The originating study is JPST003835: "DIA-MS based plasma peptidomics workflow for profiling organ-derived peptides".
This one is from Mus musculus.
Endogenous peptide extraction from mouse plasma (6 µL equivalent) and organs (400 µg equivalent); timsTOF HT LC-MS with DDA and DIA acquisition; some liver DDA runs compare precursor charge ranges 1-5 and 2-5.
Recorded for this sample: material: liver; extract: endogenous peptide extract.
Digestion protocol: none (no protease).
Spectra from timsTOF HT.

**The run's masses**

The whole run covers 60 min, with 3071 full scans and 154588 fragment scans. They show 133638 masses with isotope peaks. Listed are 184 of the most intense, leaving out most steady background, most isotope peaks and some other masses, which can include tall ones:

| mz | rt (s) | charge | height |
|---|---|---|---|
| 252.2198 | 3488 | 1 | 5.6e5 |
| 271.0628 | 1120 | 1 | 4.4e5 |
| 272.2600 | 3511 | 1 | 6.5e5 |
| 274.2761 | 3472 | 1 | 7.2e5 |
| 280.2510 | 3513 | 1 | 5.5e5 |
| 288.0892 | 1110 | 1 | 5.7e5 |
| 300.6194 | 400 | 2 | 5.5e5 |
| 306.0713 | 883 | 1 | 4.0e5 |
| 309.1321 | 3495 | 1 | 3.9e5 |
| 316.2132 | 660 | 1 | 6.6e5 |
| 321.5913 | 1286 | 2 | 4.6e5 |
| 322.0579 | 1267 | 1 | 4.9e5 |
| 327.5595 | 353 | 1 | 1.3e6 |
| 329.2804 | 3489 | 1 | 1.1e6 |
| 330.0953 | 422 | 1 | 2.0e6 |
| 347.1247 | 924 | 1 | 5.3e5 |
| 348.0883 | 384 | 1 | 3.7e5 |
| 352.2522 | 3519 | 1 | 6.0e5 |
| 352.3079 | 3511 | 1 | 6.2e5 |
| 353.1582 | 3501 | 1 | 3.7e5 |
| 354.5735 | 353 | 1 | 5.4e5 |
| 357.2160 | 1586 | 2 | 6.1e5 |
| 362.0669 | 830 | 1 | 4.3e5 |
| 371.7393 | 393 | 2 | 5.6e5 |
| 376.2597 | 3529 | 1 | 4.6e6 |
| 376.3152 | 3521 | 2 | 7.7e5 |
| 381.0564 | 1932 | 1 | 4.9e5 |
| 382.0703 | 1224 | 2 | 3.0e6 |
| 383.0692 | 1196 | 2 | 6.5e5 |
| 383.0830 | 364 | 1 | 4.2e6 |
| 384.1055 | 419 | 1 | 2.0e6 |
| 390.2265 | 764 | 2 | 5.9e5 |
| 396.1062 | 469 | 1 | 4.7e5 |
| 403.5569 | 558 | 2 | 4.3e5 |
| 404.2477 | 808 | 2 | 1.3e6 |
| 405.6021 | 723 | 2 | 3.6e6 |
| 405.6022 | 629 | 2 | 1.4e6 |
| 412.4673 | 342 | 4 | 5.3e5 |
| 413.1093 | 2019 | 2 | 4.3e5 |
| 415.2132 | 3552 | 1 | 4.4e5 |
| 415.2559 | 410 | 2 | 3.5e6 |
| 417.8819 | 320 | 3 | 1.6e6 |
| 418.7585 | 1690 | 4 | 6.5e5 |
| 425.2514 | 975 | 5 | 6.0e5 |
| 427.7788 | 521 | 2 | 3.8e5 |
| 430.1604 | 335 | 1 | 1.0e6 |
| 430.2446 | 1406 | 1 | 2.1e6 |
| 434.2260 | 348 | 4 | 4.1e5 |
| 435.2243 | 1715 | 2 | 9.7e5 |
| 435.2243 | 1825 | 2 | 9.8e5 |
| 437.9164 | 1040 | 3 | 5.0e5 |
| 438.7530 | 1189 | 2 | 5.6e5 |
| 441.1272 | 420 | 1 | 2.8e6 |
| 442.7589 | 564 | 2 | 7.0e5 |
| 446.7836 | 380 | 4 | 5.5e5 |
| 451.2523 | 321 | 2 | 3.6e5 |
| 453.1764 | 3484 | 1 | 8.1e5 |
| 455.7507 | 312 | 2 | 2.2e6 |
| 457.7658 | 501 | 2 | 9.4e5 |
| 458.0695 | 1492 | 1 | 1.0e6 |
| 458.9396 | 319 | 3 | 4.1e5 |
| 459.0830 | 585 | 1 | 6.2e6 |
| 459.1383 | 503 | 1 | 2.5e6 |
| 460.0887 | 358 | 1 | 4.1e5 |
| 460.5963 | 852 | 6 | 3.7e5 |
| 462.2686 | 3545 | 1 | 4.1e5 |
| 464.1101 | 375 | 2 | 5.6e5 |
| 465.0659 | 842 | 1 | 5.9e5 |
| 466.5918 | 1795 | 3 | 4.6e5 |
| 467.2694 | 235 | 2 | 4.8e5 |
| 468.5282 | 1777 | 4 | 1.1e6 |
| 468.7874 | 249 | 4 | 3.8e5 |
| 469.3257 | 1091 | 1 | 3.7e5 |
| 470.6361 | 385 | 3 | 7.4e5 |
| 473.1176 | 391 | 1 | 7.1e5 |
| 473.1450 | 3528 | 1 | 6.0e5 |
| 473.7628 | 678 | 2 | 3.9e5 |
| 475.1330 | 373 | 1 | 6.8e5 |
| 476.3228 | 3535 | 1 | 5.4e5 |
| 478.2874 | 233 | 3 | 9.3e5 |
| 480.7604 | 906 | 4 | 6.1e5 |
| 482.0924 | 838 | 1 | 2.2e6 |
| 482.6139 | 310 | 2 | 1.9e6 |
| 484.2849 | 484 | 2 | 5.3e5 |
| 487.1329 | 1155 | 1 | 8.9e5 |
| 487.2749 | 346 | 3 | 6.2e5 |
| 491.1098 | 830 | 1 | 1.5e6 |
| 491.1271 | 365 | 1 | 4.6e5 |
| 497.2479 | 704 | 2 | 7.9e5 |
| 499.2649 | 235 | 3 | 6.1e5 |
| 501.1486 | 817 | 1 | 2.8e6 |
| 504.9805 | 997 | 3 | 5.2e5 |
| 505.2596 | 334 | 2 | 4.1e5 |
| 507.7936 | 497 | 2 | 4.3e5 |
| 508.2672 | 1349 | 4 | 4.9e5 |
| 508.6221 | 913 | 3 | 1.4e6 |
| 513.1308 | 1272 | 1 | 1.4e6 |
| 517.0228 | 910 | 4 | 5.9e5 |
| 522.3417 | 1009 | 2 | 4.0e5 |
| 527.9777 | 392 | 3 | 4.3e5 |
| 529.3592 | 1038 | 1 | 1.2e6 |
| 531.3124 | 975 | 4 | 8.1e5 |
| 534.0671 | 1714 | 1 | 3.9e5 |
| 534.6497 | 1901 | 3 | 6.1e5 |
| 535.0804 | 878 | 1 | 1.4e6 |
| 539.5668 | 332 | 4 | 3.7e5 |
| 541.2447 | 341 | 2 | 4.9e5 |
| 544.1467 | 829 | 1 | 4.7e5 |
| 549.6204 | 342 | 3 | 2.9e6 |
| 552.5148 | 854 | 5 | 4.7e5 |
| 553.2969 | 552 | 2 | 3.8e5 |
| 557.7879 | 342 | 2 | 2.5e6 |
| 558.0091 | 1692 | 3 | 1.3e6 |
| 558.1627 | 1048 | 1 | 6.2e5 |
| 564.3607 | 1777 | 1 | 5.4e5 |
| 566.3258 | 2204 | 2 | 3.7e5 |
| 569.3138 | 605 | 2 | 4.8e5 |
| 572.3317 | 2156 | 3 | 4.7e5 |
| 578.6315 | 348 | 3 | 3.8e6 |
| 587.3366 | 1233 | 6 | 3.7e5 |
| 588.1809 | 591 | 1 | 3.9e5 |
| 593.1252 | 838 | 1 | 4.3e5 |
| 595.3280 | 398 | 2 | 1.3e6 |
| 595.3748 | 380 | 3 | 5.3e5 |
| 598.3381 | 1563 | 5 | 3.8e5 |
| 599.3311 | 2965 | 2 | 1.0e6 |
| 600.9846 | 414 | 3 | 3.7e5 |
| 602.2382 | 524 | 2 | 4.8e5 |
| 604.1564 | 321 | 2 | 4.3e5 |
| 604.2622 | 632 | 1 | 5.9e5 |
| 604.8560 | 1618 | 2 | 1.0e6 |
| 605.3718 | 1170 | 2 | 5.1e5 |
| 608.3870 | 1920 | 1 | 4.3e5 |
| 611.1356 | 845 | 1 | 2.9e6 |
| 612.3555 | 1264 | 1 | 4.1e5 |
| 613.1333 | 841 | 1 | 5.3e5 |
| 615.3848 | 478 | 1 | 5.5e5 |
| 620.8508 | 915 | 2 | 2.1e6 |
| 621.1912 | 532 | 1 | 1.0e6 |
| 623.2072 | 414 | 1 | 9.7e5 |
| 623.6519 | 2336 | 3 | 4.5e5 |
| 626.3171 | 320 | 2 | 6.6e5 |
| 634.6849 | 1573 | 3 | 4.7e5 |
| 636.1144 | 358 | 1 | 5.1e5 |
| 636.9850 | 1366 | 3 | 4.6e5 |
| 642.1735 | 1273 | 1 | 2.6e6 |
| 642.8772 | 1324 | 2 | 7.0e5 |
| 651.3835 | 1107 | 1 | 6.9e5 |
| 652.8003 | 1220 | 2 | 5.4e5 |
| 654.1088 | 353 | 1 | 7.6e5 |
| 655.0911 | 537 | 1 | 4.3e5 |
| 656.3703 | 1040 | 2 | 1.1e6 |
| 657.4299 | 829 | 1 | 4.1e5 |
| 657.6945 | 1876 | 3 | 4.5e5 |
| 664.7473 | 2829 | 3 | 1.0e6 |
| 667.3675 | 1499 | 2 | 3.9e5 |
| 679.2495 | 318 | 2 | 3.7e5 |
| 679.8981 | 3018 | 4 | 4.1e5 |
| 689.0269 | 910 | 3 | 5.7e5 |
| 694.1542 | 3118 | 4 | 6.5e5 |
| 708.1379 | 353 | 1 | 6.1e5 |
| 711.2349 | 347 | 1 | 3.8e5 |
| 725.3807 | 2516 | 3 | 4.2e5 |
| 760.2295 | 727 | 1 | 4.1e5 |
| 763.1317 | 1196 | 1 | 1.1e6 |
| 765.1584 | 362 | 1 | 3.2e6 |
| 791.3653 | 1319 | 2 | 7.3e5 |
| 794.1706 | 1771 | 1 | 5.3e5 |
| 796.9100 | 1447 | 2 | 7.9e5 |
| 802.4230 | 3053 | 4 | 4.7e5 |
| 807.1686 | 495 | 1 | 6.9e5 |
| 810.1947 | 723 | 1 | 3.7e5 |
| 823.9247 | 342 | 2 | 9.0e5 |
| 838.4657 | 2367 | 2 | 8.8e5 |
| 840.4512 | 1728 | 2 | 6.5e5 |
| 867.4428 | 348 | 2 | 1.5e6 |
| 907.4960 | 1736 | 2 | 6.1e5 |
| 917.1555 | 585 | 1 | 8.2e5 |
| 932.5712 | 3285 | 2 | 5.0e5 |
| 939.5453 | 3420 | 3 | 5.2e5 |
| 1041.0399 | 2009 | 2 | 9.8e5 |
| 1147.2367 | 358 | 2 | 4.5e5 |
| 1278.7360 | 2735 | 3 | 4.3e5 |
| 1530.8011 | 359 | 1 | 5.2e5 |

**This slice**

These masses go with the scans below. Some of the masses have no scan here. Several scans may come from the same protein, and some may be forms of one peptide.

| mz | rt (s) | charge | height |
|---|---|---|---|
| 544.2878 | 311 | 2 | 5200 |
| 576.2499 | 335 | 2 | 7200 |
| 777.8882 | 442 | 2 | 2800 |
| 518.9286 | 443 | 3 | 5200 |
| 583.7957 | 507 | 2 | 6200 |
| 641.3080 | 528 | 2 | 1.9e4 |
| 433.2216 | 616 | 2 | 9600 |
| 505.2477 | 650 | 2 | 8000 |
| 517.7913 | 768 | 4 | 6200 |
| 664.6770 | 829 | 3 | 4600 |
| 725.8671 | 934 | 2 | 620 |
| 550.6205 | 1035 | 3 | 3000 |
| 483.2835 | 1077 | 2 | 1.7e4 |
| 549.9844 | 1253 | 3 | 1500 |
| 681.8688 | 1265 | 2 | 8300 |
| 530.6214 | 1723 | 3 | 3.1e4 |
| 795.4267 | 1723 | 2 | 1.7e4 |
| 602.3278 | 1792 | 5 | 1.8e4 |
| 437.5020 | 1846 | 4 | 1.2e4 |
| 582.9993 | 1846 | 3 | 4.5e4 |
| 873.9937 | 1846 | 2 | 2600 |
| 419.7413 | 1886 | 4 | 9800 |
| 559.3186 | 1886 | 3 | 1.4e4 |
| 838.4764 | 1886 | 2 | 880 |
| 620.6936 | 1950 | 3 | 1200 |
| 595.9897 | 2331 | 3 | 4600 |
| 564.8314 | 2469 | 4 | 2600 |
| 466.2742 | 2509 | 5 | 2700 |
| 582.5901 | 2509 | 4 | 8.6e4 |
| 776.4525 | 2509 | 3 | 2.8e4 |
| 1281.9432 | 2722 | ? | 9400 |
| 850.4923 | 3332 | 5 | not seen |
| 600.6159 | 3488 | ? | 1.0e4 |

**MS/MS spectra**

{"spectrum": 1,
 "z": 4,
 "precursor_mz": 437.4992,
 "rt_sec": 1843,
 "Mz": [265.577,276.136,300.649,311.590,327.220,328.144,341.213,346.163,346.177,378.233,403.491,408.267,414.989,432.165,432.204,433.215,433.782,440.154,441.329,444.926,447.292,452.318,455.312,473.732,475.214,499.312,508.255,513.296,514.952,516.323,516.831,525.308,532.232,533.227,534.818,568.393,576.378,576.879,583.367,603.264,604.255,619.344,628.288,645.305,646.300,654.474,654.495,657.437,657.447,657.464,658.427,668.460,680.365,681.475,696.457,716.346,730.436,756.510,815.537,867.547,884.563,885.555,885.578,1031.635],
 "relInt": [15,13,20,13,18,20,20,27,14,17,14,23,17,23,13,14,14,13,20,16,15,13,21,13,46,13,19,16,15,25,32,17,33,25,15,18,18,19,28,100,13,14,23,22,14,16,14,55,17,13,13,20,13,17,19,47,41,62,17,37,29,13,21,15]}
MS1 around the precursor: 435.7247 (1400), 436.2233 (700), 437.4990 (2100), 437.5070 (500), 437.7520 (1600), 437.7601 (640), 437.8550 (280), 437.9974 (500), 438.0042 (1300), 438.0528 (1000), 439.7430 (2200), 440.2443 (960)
Best hit: AHHEQLFQVARKLLG
Reliability: very high
Protein: Proline dehydrogenase 1, mitochondrial (Prodh, Q9WU79)
Assignments:
- y6, 657.437
- y7, 756.510
- y8, 884.563
- y9, 1031.635
- y9^2, 516.323
- b3, 346.163
- b5, 603.264
- b6, 716.346
- y8-17, 867.547
- int(VARK), 455.312
- int(HEQL), 508.255

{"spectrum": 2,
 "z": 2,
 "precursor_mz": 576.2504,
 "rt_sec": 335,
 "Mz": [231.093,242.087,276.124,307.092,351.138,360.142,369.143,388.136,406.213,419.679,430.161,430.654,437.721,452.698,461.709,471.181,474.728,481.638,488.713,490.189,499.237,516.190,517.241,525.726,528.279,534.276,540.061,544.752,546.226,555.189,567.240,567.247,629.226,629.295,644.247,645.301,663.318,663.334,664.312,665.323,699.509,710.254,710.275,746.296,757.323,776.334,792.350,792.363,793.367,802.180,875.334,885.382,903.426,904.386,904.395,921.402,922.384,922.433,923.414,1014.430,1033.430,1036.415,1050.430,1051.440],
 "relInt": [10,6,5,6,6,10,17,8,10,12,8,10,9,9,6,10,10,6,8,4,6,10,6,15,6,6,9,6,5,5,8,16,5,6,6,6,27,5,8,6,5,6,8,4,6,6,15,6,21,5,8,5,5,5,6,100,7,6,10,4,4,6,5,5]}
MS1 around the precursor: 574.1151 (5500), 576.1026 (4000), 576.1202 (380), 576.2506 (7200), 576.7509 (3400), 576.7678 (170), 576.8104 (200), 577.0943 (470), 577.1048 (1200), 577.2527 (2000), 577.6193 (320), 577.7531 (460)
Best hit: TEEEEQQMK
Reliability: very high
Protein: Proline dehydrogenase 1, mitochondrial (Prodh, Q9WU79)
Assignments:
- y3, 406.213
- y4, 534.276
- y5, 663.318
- y6, 792.350
- y7, 921.402
- y8, 1050.430
- y8^2, 525.726
- b3, 360.142
- b6, 746.296
- y4-17, 517.241
- y5-18, 645.301
- y7-17, 904.386
- y7-17^2, 452.698
- y8-17, 1033.430
- b4-18, 471.181
- parent-18^2, 567.240
- int(EEE), 388.136
- y8 iso1, 1051.440

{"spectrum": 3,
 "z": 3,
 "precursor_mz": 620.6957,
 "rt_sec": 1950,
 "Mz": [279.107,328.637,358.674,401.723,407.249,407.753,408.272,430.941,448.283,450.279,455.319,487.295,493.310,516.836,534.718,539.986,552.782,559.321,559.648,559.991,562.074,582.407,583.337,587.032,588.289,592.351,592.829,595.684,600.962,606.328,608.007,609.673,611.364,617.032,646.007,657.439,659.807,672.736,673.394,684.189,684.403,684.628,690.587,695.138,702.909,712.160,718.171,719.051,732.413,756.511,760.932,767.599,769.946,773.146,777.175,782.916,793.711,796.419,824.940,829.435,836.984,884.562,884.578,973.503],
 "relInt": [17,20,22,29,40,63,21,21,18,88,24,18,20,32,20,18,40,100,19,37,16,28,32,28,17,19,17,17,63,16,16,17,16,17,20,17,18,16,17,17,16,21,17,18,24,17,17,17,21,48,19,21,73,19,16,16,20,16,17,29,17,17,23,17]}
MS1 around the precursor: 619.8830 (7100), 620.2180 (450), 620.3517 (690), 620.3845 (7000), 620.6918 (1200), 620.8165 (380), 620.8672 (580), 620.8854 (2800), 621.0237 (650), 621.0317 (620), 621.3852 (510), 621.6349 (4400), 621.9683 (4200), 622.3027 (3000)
Against scan 1, the neutral mass is about 113.10 Da heavier. Recurring here: that scan's y6, y7 and y8. Shifted by that mass: that scan's b6 to 829.435 (b7 here).
Best hit: LAHHEQLFQVARKLLG
Reliability: high
Protein: Proline dehydrogenase 1, mitochondrial (Prodh, Q9WU79)
Assignments:
- y6, 657.439
- y7, 756.511
- y8, 884.562
- y13^2, 769.946
- y14^3, 559.321
- b5, 588.289
- b6^2, 358.674
- b7, 829.435
- b9^2, 552.782
- y13-18^2, 760.932

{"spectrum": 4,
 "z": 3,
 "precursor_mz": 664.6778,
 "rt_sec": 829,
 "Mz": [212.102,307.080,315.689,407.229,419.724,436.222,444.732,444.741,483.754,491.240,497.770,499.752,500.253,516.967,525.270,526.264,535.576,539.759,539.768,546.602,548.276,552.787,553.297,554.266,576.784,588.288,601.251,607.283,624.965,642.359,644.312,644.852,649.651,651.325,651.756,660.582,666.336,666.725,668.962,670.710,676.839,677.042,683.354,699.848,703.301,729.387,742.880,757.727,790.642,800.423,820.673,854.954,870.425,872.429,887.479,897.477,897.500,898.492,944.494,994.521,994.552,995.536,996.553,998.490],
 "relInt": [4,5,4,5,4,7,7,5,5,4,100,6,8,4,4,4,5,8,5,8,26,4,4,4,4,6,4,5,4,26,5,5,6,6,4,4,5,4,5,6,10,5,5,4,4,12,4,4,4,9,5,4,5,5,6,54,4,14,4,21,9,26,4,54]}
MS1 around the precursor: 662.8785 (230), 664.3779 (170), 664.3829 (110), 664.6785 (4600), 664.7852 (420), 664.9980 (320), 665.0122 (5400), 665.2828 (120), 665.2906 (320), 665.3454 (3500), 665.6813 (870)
Best hit: STKPQAQEQPPASPEALRG
Reliability: high
Protein: Proline dehydrogenase 1, mitochondrial (Prodh, Q9WU79)
Assignments:
- y6, 642.359
- y7, 729.387
- y8, 800.423
- y9, 897.477
- y10, 994.521
- y10^2, 497.770
- b8, 870.425
- b9, 998.490
- b9^2, 499.752
- b10^2, 548.276
- y11-18^2, 552.787
- y18-17^2, 944.494
- b5-17, 525.270
- b9-17^2, 491.240
- b10-17^2, 539.759
- b11-17^2, 588.288
- b17-17^2, 872.429

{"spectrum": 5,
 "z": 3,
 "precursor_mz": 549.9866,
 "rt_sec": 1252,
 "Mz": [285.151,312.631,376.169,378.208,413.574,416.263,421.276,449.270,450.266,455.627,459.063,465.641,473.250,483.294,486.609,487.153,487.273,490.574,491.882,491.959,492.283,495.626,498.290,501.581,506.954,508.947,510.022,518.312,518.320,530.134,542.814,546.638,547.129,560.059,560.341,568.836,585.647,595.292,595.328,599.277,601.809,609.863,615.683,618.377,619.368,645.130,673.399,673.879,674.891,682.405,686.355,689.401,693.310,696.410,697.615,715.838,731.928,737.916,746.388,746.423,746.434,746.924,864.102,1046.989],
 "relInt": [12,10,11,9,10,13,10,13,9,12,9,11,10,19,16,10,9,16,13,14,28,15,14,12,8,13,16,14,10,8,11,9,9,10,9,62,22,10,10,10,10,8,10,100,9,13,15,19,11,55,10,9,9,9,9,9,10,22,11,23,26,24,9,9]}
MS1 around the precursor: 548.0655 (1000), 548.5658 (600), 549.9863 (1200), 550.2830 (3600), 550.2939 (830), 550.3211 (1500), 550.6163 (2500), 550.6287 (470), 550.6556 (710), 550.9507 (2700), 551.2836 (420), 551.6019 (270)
Best hit: GVQQVTGHGGLRGLLR
Reliability: high
Protein: NADH dehydrogenase [ubiquinone] 1 alpha subcomplex subunit 12 (Ndufa12, Q7TMF3)
Assignments:
- y8^2, 421.276
- y10^2, 518.312
- y11^2, 568.836
- y12^2, 618.377
- y13^2, 682.405
- y14^2, 746.434
- b3, 285.151
- y12-17^2, 609.863
- y13-18^2, 673.399
- y13-17^2, 673.879
- y14-17^2, 737.916
- b6-18, 595.328

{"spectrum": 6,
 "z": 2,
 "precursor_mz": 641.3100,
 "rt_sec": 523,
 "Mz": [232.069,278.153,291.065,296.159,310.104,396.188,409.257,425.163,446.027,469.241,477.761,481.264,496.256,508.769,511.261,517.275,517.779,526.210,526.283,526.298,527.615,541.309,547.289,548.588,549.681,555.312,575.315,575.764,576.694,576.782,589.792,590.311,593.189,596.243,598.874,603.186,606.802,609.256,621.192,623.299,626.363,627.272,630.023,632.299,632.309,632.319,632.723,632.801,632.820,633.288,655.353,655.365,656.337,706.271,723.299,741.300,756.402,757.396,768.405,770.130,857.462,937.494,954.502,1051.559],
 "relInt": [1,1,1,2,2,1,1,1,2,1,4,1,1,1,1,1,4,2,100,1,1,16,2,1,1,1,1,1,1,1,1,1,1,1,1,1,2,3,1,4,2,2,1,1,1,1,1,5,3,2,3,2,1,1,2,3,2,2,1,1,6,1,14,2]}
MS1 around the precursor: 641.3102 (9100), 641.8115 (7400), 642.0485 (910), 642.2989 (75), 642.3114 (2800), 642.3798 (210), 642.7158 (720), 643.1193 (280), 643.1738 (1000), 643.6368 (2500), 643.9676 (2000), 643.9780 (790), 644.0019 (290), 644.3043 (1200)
Best hit: DDPPTTNPPTAR
Reliability: very high
Protein: NADH dehydrogenase [ubiquinone] 1 alpha subcomplex subunit 12 (Ndufa12, Q7TMF3)
Assignments:
- y5, 541.309
- y6, 655.353
- y7, 756.402
- y8, 857.462
- y9, 954.502
- y9^2, 477.761
- y10, 1051.559
- y10^2, 526.283
- b4, 425.163
- b5, 526.210
- b6, 627.272
- b7, 741.300
- y9-17^2, 469.241
- y10-18^2, 517.275
- b3-18, 310.104
- b6-18, 609.256
- b7-18, 723.299
- parent-18^2, 632.299
- parent-17^2, 632.801
- int(PPT-18), 278.153
- int(PPT), 296.159

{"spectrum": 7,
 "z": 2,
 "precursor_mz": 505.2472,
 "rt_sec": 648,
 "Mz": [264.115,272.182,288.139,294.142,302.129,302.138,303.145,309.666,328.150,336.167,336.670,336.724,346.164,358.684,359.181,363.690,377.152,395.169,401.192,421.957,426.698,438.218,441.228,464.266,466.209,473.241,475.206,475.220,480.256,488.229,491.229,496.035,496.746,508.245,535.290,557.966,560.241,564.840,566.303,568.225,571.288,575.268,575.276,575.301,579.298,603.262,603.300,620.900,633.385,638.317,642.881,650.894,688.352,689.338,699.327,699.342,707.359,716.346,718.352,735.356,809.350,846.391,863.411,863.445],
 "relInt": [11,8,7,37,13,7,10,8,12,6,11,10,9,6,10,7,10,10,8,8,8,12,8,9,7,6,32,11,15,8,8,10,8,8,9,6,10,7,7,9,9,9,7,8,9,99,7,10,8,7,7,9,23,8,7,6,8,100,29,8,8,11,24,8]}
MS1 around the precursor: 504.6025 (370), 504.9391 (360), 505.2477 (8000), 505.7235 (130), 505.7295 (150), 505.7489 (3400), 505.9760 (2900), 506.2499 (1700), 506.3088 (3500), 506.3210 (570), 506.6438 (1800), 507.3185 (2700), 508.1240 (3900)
Against scan 1, this peptide measures about 737.49 Da lighter. The peaks in common include that scan's b3, b5 and b6. Moved by the same mass: scan 1's y9 to 294.142 (y2 here).
Best hit: AHHEQLFQ
Reliability: high
Protein: Proline dehydrogenase 1, mitochondrial (Prodh, Q9WU79)
Assignments:
- y2, 294.142
- y4, 535.290
- y6^2, 401.192
- b3, 346.164
- b4, 475.206
- b5, 603.262
- b5^2, 302.138
- b6, 716.346
- b6^2, 358.684
- b7, 863.411
- b3-18, 328.150
- b6-17, 699.327
- b7-17, 846.391
- a5, 575.268
- a6, 688.352
- int(HEQ), 395.169

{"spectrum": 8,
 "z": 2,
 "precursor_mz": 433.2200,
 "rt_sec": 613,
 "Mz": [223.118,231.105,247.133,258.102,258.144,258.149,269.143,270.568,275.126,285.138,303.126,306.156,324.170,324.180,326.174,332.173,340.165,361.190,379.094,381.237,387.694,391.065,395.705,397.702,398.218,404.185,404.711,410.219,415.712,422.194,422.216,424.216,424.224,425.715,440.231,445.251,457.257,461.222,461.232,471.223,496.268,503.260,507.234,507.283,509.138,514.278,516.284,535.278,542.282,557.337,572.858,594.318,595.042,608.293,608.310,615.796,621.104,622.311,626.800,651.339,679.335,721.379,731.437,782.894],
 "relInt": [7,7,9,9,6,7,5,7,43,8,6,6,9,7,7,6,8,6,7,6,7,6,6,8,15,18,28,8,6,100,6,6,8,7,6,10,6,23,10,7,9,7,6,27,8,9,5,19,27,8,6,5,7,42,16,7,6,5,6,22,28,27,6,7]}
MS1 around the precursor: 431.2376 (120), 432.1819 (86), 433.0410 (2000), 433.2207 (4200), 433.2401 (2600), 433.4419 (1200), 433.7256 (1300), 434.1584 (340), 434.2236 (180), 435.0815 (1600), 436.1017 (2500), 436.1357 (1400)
Best hit: GSLFHHPA
Reliability: very high
Protein: Proline dehydrogenase 1, mitochondrial (Prodh, Q9WU79)
Assignments:
- y3, 324.170
- y4, 461.222
- y5, 608.293
- y6, 721.379
- y6^2, 361.190
- y7^2, 404.711
- b3, 258.144
- b5, 542.282
- b6, 679.335
- b6^2, 340.165
- y3-18, 306.156
- y7-18^2, 395.705
- a5, 514.278
- a6, 651.339
- parent-18^2, 424.216
- int(LFH), 398.218
- int(FHH), 422.194
- int(LFHH), 535.278

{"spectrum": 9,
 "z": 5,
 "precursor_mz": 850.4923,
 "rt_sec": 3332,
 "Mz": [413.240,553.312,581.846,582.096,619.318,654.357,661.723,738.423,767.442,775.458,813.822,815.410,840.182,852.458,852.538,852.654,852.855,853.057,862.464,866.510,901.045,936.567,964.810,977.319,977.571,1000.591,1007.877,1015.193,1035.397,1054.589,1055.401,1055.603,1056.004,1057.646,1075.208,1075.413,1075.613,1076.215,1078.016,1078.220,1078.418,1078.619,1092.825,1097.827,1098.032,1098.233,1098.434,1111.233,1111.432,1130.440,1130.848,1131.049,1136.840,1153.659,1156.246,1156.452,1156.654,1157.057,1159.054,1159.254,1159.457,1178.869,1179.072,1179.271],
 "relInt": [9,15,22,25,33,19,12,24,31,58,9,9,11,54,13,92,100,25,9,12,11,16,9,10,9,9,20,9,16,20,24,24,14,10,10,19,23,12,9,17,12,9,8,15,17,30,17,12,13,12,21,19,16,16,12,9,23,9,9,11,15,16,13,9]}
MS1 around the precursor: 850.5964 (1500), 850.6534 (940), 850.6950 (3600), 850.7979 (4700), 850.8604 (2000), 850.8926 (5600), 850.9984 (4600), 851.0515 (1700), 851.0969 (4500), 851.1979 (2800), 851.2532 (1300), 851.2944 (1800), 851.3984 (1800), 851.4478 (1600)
Best hit: no reliable match

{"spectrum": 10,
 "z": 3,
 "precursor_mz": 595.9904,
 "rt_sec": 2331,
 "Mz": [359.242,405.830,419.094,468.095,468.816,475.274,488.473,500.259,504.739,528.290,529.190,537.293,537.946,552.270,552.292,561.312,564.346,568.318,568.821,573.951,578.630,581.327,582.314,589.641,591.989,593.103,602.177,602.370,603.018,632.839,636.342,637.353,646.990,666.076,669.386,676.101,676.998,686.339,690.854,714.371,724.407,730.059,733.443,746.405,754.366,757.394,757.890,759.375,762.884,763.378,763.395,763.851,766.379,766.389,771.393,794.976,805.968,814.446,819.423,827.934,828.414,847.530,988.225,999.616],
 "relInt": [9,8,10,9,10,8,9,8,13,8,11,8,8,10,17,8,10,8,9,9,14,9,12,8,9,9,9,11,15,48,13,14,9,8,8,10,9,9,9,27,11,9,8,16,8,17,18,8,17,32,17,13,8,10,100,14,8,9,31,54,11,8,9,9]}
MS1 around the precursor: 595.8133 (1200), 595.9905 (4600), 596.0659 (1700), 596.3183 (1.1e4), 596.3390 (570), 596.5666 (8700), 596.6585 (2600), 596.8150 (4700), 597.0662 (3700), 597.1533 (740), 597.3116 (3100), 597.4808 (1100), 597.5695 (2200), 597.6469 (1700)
Best hit: RFYLGEKLQEYNIL
Reliability: very high
Protein: FAD-dependent oxidoreductase domain-containing protein 1 (Foxred1, Q3TQB2)
Assignments:
- b5, 637.353
- b6, 766.389
- b9^2, 568.318
- b10^2, 632.839
- b11^2, 714.371
- b12^2, 771.393
- b13^2, 827.934
- b12-17^2, 762.884
- b13-17^2, 819.423
- b9^2 iso1, 568.821

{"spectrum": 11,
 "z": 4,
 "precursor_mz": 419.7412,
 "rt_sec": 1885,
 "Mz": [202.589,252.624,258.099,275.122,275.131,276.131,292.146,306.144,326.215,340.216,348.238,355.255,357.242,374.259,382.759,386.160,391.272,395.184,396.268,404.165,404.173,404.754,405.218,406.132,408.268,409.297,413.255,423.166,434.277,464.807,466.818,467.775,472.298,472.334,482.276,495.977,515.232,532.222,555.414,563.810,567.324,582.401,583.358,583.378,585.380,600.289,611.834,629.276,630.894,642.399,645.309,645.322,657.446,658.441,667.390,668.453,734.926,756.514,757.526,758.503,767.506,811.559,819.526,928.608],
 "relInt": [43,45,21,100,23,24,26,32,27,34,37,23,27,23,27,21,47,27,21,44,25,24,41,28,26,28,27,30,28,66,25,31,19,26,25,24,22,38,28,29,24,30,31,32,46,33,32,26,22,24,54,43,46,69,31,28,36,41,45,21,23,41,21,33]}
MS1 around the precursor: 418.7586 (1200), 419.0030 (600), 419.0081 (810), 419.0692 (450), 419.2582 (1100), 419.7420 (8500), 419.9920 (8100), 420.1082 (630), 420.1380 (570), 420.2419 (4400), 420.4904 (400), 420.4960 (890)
Relative to scan 1, this peptide measures about 71.03 Da lighter. The peaks in common include that scan's y6 and y7. Moved by the same mass: that scan's b5 to 532.222 (b4 here), b6 to 645.309 (b5 here).
Best hit: HHEQLFQVARKLLG
Reliability: high
Protein: Proline dehydrogenase 1, mitochondrial (Prodh, Q9WU79)
Assignments:
- y6, 657.446
- y7, 756.514
- b2, 275.122
- b3, 404.165
- b3^2, 202.589
- b4, 532.222
- b5, 645.309
- y8-17^2, 434.277
- b3-18, 386.160
- b4-17^2, 258.099

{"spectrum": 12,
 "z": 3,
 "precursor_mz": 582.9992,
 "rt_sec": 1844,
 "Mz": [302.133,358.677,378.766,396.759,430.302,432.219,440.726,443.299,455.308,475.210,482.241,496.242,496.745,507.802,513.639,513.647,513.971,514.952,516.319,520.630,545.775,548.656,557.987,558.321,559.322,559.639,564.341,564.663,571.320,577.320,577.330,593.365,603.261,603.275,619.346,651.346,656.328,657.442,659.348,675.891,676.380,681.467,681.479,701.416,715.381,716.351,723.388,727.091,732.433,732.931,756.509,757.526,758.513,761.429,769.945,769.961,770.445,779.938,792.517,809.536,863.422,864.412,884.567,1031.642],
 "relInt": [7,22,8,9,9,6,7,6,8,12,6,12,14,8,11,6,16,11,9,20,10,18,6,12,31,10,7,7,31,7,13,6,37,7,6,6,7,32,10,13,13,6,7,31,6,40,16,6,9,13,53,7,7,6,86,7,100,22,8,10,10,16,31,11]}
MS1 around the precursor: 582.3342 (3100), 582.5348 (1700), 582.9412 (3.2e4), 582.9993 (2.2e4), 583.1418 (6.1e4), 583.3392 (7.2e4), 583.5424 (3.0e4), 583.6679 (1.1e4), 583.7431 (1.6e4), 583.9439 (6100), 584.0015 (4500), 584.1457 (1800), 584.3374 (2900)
The same neutral mass as scan 1, at another charge and at about the same time. The peaks in common include that scan's b5, b6, y6, y7, y8, y9 and y9^2.
Best hit: AHHEQLFQVARKLLG
Reliability: very high
Protein: Proline dehydrogenase 1, mitochondrial (Prodh, Q9WU79)
Assignments:
- y4, 430.302
- y6, 657.442
- y7, 756.509
- y8, 884.567
- y9, 1031.642
- y9^2, 516.319
- y12^2, 701.416
- y13^2, 769.945
- y14^3, 559.322
- b4, 475.210
- b5, 603.261
- b5^2, 302.133
- b6, 716.351
- b6^2, 358.677
- b7, 863.422
- b7^2, 432.219
- b8^2, 496.242
- b9^2, 545.775
- b11^2, 659.348
- b12^2, 723.388
- b13^2, 779.938
- y9-17^2, 507.802
- y10-17^2, 564.341
- y13-17^2, 761.429
- parent-17^3, 577.320
- int(VARK), 455.308
- b8^2 iso1, 496.745
- y13^2 iso1, 770.445

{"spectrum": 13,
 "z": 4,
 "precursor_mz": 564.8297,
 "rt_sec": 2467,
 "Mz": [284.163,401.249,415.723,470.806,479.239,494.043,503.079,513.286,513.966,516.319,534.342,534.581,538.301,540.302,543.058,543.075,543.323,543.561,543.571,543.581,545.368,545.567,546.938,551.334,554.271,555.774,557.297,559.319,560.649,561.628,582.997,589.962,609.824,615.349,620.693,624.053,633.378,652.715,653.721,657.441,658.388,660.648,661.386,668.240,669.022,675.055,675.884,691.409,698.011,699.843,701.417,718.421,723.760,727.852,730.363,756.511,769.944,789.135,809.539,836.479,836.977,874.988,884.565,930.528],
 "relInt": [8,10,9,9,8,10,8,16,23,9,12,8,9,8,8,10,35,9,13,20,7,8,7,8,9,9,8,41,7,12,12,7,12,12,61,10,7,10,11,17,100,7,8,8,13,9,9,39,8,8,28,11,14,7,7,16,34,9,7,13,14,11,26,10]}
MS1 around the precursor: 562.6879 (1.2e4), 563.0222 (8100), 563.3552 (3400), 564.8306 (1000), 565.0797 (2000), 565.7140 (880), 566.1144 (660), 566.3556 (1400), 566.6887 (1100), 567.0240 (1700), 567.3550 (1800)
Compared with scan 3, the neutral mass is about 396.22 Da heavier. Recurring here: that scan's y6, y7, y8, y13^2 and y14^3.
Best hit: SPVLLAHHEQLFQVARKLLG
Reliability: very high
Protein: Proline dehydrogenase 1, mitochondrial (Prodh, Q9WU79)
Assignments:
- y6, 657.441
- y7, 756.511
- y8, 884.565
- y9^2, 516.319
- y12^2, 701.417
- y13^2, 769.944
- y14^3, 559.319
- y15^3, 582.997
- y16^2, 930.528
- y16^3, 620.693
- y17^3, 658.388
- y17^4, 494.043
- y18^3, 691.409
- y19^3, 723.760
- y19^4, 543.075
- b3, 284.163
- b7, 718.421

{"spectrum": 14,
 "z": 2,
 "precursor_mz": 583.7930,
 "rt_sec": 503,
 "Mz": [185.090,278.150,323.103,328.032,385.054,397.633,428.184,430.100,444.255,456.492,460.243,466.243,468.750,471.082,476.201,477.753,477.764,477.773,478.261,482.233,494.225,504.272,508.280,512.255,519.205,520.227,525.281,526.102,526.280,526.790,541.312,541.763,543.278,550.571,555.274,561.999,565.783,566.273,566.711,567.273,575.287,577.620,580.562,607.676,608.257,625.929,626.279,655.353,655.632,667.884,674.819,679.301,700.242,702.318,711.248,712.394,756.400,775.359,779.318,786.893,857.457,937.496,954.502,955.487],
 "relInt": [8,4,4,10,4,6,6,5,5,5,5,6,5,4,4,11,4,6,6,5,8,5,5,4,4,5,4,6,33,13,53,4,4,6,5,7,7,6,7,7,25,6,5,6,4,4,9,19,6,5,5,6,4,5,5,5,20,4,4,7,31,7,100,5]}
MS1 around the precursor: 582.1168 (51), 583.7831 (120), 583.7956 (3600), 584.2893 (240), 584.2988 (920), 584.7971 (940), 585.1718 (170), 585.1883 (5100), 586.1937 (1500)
Relative to scan 6, the neutral mass is about 115.03 Da lighter. The peaks in common include scan 6's y5, y6, y7, y8, y9, y9^2 and y10^2. Moved by the same mass: that scan's b7 to 626.279 (b6 here).
Best hit: DPPTTNPPTAR
Reliability: very high
Protein: NADH dehydrogenase [ubiquinone] 1 alpha subcomplex subunit 12 (Ndufa12, Q7TMF3)
Assignments:
- y4, 444.255
- y5, 541.312
- y6, 655.353
- y7, 756.400
- y8, 857.457
- y9, 954.502
- y9^2, 477.753
- y10^2, 526.280
- b6, 626.279
- y9-18^2, 468.750
- b5-18, 494.225
- a2, 185.090
- parent-17^2, 575.287

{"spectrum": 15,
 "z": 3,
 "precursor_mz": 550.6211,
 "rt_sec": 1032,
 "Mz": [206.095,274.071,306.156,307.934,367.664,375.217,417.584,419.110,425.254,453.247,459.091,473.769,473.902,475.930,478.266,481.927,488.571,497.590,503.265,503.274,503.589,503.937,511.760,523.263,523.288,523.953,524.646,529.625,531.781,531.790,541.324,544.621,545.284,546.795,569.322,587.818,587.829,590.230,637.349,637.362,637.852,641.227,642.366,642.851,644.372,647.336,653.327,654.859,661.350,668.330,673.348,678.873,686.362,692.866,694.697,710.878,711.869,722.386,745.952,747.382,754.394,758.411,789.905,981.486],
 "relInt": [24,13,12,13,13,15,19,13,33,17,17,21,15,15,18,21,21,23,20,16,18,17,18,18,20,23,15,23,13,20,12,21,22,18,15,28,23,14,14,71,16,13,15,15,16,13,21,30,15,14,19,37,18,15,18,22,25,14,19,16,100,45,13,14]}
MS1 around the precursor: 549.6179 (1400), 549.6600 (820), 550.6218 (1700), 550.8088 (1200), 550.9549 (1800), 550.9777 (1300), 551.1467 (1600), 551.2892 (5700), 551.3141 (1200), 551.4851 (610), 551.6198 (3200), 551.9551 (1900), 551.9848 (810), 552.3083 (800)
Best hit: AASM[+15.9949]VLDYTTRRIH
Reliability: very high
Protein: Bifunctional UDP-N-acetylglucosamine 2-epimerase/N-acetylmannosamine kinase (Gne, Q91WG8)
Assignments:
- y3, 425.254
- y7^2, 473.769
- y9^2, 587.818
- y10^2, 637.349
- y11^2, 710.878
- y12^2, 754.394
- y13^2, 789.905
- y11-64^2, 678.873
- y12-64^2, 722.386
- parent-18^3, 544.621
- y10^2 iso1, 637.852

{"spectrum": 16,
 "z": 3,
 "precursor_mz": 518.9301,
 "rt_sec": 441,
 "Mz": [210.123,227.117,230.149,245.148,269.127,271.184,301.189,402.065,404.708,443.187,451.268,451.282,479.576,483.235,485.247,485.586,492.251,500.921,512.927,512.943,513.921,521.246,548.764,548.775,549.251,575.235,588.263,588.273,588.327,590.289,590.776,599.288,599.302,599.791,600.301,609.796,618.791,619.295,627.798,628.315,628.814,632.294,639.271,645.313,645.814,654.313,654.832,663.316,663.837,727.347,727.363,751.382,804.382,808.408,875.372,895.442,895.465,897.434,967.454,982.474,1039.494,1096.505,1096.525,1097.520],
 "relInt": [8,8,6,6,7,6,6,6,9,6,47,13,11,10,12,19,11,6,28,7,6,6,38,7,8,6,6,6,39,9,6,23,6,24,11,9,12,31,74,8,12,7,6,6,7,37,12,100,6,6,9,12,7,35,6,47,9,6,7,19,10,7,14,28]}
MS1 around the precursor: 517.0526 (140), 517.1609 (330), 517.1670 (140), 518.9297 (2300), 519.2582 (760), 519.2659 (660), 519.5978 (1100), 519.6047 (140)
Best hit: TKAGTGGSSGYHYLR
Reliability: very high
Protein: Tryptophan 2,3-dioxygenase (Tdo2, P48776)
Assignments:
- y3, 451.268
- y4, 588.327
- y5, 751.382
- y6, 808.408
- y6^2, 404.708
- y7, 895.442
- y8, 982.474
- y9, 1039.494
- y10, 1096.525
- y10^2, 548.764
- y11^2, 599.288
- y12^2, 627.798
- y13^2, 663.316
- y14^2, 727.363
- y14^3, 485.247
- b2, 230.149
- b3, 301.189
- b10, 804.382
- b11, 967.454
- y8-17^2, 483.235
- y11-18^2, 590.289
- y11-17^2, 590.776
- y12-18^2, 618.791
- y13-18^2, 654.313
- parent-18^3, 512.927
- y14^3 iso1, 485.586
- y11^2 iso1, 599.791

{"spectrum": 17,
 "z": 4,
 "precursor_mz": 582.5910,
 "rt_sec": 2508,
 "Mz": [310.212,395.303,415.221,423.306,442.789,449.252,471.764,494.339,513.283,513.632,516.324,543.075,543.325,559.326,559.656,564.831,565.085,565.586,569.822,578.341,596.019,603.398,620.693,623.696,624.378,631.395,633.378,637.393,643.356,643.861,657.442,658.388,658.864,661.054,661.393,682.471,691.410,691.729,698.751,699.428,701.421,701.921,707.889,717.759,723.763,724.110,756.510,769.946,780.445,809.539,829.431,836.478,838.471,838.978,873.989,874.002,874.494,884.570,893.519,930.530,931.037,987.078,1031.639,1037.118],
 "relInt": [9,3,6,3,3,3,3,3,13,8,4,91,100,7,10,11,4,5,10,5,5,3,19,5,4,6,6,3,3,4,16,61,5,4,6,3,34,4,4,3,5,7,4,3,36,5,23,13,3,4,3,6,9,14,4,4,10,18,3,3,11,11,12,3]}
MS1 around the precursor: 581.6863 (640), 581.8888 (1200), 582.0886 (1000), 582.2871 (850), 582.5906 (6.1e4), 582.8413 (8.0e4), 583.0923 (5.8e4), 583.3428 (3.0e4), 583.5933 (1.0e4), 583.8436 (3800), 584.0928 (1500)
Against scan 13, this peptide measures about 71.05 Da heavier. Recurring here: that scan's y12^2, y13^2, y16^2, y16^3, y17^3, y18^3, y19^3 and y19^4.
Best hit: ASPVLLAHHEQLFQVARKLLG
Reliability: very high
Protein: Proline dehydrogenase 1, mitochondrial (Prodh, Q9WU79)
Assignments:
- y6, 657.442
- y7, 756.510
- y8, 884.570
- y8^2, 442.789
- y9, 1031.639
- y9^2, 516.324
- y12^2, 701.421
- y13^2, 769.946
- y13^3, 513.632
- y14^2, 838.471
- y15^2, 873.989
- y16^2, 930.530
- y16^3, 620.693
- y17^2, 987.078
- y17^3, 658.388
- y18^3, 691.410
- y19^3, 723.763
- y19^4, 543.075
- y20^4, 564.831
- int(PVL), 310.212
- int(PVLLA), 494.339
- int(PVLLAH), 631.395
- y19^4 iso1, 543.325
- y20^4 iso1, 565.085
- y12^2 iso1, 701.921
- y14^2 iso1, 838.978

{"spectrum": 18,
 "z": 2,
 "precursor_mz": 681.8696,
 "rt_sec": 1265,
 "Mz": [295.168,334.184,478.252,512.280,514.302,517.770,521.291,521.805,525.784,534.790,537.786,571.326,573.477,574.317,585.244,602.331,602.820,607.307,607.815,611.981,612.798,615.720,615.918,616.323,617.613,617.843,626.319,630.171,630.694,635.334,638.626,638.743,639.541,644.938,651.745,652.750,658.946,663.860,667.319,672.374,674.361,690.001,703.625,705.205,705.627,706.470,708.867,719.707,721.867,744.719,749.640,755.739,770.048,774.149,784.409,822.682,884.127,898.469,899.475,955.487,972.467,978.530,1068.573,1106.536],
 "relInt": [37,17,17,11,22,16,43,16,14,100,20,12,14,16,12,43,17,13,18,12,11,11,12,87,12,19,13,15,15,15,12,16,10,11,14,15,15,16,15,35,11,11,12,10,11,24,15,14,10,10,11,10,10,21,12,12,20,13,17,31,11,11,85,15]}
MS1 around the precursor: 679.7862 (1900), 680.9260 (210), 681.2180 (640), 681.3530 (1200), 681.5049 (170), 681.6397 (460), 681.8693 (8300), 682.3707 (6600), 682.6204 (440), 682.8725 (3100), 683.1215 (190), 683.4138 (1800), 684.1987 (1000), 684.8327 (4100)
Best hit: KKQEGTPEGLYL
Reliability: very high
Protein: 26S proteasome regulatory subunit 4 (Psmc1, P62192)
Assignments:
- y2, 295.168
- y10, 1106.536
- b4, 514.302
- b5, 571.326
- b6, 672.374
- b8, 898.469
- b9, 955.487
- b9^2, 478.252
- b10, 1068.573
- b10^2, 534.790
- b11^2, 616.323
- b10-18^2, 525.784
- b11-18^2, 607.307
- b11-17^2, 607.815

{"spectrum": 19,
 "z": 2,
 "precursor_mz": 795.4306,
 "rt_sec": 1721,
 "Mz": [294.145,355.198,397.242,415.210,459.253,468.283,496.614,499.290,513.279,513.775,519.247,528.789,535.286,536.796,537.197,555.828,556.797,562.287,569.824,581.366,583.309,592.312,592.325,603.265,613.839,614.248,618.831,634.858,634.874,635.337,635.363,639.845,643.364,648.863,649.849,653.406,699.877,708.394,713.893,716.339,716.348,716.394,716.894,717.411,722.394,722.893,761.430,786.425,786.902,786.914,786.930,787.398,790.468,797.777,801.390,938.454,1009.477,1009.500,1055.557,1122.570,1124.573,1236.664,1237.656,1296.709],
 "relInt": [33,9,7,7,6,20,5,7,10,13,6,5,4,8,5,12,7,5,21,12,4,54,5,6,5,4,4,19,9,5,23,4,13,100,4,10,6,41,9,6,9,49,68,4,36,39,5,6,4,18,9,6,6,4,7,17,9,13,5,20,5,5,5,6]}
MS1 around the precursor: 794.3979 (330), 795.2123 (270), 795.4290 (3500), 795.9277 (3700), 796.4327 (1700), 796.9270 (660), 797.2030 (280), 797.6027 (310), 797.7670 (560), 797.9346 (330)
Against scan 7, this peptide measures about 580.37 Da heavier. The peaks in common include that scan's y2 and y4. Moved by the same mass, divided by the ion's charge: scan 7's b4 to 1055.557 (b10 here), b5^2 to 592.312 (b11^2 here), b6 to 1296.709 (b12 here), b6^2 to 648.863 (b12^2 here).
Best hit: ASPVLLAHHEQLFQ
Reliability: very high
Protein: Proline dehydrogenase 1, mitochondrial (Prodh, Q9WU79)
Assignments:
- y2, 294.145
- y4, 535.286
- y6, 801.390
- y7, 938.454
- y8, 1009.477
- y9, 1122.570
- y12^2, 716.394
- b4, 355.198
- b5, 468.283
- b6, 581.366
- b10, 1055.557
- b11^2, 592.312
- b12, 1296.709
- b12^2, 648.863
- b13^2, 722.394
- b11-18^2, 583.309
- b12-18^2, 639.845
- parent-18^2, 786.425
- parent-17^2, 786.914
- int(SPVL), 397.242
- y12^2 iso1, 716.894
- b13^2 iso1, 722.893
- parent-18^2 iso1, 786.930

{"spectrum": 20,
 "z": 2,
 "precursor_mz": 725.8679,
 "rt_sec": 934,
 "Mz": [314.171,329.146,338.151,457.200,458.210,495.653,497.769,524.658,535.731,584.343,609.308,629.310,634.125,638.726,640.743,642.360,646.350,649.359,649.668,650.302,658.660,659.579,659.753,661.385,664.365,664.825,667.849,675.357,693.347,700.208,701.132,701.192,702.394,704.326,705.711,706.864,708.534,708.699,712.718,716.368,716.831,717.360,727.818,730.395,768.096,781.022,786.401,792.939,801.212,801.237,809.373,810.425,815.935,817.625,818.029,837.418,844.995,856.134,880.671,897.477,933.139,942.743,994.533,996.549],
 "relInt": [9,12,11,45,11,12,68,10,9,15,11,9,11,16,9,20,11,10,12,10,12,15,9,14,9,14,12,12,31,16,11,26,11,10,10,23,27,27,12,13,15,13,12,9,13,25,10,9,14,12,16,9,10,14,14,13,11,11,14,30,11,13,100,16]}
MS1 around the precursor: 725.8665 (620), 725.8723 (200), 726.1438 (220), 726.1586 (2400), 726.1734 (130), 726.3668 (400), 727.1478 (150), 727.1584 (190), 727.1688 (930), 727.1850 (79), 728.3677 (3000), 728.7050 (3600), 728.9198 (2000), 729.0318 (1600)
Relative to scan 4, this peptide measures about 541.29 Da lighter. Recurring here: scan 4's y6, y9, y10 and y10^2. Moved by the same mass: that scan's b9 to 457.200 (b4 here).
Best hit: AQEQPPASPEALRG
Reliability: high
Protein: Proline dehydrogenase 1, mitochondrial (Prodh, Q9WU79)
Assignments:
- y6, 642.360
- y9, 897.477
- y10, 994.533
- y10^2, 497.769
- b3, 329.146
- b4, 457.200
- b8, 809.373
- b7-18, 704.326
- parent-17^2, 717.360
- int(EAL), 314.171

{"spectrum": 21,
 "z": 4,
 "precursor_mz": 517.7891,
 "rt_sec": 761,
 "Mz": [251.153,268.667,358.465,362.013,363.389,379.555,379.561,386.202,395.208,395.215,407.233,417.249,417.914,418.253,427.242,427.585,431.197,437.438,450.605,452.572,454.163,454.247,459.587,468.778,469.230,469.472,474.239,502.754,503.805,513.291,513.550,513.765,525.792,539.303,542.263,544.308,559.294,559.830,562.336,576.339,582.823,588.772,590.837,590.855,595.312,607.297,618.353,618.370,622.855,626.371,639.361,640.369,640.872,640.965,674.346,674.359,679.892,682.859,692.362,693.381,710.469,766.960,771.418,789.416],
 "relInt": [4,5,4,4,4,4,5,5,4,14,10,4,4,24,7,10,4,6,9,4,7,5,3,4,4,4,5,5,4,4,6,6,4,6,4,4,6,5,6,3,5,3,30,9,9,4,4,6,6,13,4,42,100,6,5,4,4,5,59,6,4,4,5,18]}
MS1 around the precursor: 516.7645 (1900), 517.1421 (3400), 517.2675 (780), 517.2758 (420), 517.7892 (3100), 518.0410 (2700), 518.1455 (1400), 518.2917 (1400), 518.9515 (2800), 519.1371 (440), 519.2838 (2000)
Best hit: TTRKKIHEWVPPSTPYK
Reliability: high
Protein: NADH dehydrogenase [ubiquinone] 1 alpha subcomplex subunit 12 (Ndufa12, Q7TMF3)
Assignments:
- y3, 407.233
- y5, 595.312
- y6, 692.362
- y7, 789.416
- y7^2, 395.208
- b9^2, 590.837
- b10^2, 640.369
- b10^3, 427.242
- y6-18, 674.346
- y7-18, 771.418
- y7-18^2, 386.202
- b6-18, 710.469
- b11-18^2, 679.892
- parent-18^4, 513.291

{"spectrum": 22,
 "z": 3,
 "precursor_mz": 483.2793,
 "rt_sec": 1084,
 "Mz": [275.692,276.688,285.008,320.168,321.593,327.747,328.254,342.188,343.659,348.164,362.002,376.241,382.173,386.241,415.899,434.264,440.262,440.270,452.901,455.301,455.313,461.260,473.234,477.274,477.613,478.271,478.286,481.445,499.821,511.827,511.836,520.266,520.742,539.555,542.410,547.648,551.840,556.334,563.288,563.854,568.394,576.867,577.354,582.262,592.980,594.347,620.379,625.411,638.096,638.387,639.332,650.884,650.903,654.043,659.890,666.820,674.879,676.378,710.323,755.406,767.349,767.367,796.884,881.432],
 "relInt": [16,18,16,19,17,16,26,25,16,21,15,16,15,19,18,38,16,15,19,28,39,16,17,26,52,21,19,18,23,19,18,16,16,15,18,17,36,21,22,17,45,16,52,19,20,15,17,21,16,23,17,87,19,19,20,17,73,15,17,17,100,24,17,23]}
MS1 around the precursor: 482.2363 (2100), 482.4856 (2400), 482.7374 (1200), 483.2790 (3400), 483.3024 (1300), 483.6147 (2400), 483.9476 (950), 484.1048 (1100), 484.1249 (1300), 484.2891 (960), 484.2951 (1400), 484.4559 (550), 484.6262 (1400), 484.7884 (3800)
Best hit: VARKLLGQRMFE
Reliability: very high
Protein: Proline dehydrogenase 1, mitochondrial (Prodh, Q9WU79)
Assignments:
- y4, 582.262
- y5, 710.323
- y6, 767.349
- y11^2, 674.879
- b4, 455.313
- b5, 568.394
- b9^2, 511.836
- b10^2, 577.354
- b11^2, 650.884
- b5-18^2, 275.692
- parent-18^3, 477.274
- int(GQR), 342.188

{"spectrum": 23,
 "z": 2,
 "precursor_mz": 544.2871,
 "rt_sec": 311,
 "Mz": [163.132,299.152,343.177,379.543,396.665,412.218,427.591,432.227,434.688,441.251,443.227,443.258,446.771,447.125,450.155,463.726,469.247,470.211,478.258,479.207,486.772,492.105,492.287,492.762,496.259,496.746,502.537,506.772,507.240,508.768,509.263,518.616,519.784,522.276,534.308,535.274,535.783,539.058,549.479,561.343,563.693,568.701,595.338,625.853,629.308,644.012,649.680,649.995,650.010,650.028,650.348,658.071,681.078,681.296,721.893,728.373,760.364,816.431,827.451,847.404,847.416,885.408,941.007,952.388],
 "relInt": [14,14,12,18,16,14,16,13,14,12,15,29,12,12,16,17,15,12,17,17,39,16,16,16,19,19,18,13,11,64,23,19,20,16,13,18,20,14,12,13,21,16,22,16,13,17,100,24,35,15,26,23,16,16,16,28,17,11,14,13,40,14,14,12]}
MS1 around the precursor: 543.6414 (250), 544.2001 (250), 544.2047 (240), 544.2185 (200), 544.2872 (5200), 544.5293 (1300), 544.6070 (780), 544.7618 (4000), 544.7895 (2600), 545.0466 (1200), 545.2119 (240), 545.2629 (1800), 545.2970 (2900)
Best hit: DRAQTGVNRA
Reliability: high
Protein: Tryptophan 2,3-dioxygenase (Tdo2, P48776)
Assignments:
- y8, 816.431
- y9^2, 486.772
- b3, 343.177
- b6, 629.308
- b7, 728.373
- y9-17^2, 478.258
- parent-18^2, 535.274
- parent-17^2, 535.783

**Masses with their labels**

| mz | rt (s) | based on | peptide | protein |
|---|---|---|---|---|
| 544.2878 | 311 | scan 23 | DRAQTGVNRA | Tdo2 |
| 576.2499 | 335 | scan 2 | TEEEEQQMK | Prodh |
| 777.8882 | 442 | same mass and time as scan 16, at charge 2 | TKAGTGGSSGYHYLR | Tdo2 |
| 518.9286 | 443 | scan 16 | TKAGTGGSSGYHYLR | Tdo2 |
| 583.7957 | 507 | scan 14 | DPPTTNPPTAR | Ndufa12 |
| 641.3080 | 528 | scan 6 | DDPPTTNPPTAR | Ndufa12 |
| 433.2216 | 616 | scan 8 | GSLFHHPA | Prodh |
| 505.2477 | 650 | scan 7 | AHHEQLFQ | Prodh |
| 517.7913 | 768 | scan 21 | TTRKKIHEWVPPSTPYK | Ndufa12 |
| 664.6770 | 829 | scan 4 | STKPQAQEQPPASPEALRG | Prodh |
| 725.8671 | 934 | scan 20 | AQEQPPASPEALRG | Prodh |
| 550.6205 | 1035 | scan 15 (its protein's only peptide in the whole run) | AASM[+15.9949]VLDYTTRRIH | Gne (rests on one peptide) |
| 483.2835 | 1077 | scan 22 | VARKLLGQRMFE | Prodh |
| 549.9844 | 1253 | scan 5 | GVQQVTGHGGLRGLLR | Ndufa12 |
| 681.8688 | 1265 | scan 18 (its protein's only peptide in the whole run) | KKQEGTPEGLYL | Psmc1 (rests on one peptide) |
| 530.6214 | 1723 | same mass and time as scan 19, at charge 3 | ASPVLLAHHEQLFQ | Prodh |
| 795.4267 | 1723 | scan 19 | ASPVLLAHHEQLFQ | Prodh |
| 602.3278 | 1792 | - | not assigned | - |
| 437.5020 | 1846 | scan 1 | AHHEQLFQVARKLLG | Prodh |
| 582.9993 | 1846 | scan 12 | AHHEQLFQVARKLLG | Prodh |
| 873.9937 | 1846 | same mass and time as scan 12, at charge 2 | AHHEQLFQVARKLLG | Prodh |
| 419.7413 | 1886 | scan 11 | HHEQLFQVARKLLG | Prodh |
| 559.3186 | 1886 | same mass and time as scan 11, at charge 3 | HHEQLFQVARKLLG | Prodh |
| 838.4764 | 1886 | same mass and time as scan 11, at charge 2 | HHEQLFQVARKLLG | Prodh |
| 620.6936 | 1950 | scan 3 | LAHHEQLFQVARKLLG | Prodh |
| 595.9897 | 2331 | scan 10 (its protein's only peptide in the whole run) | RFYLGEKLQEYNIL | Foxred1 (rests on one peptide) |
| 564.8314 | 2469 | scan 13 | SPVLLAHHEQLFQVARKLLG | Prodh |
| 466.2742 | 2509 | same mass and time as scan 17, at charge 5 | ASPVLLAHHEQLFQVARKLLG | Prodh |
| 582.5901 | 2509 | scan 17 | ASPVLLAHHEQLFQVARKLLG | Prodh |
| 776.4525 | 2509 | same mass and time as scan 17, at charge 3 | ASPVLLAHHEQLFQVARKLLG | Prodh |
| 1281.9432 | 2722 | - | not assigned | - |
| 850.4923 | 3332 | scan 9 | not assigned | - |
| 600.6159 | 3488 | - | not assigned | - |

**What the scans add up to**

- Scans 1, 2, 3, 4, 7, 8, 11, 12, 13, 17, 19, 20 and 22: 12 peptides of Proline dehydrogenase 1, mitochondrial (Prodh, Q9WU79). These scans cover residues 20-38, 80-105, 348-356 and 592-599 of its 599 residues.
- Scans 5, 6, 14 and 21: 4 peptides of NADH dehydrogenase [ubiquinone] 1 alpha subcomplex subunit 12 (Ndufa12, Q7TMF3). These scans cover residues 10-25, 95-106 and 129-145 of its 145 residues.
- Scans 16 and 23: 2 peptides of Tryptophan 2,3-dioxygenase (Tdo2, P48776). These scans cover residues 26-35 and 338-352 of its 406 residues.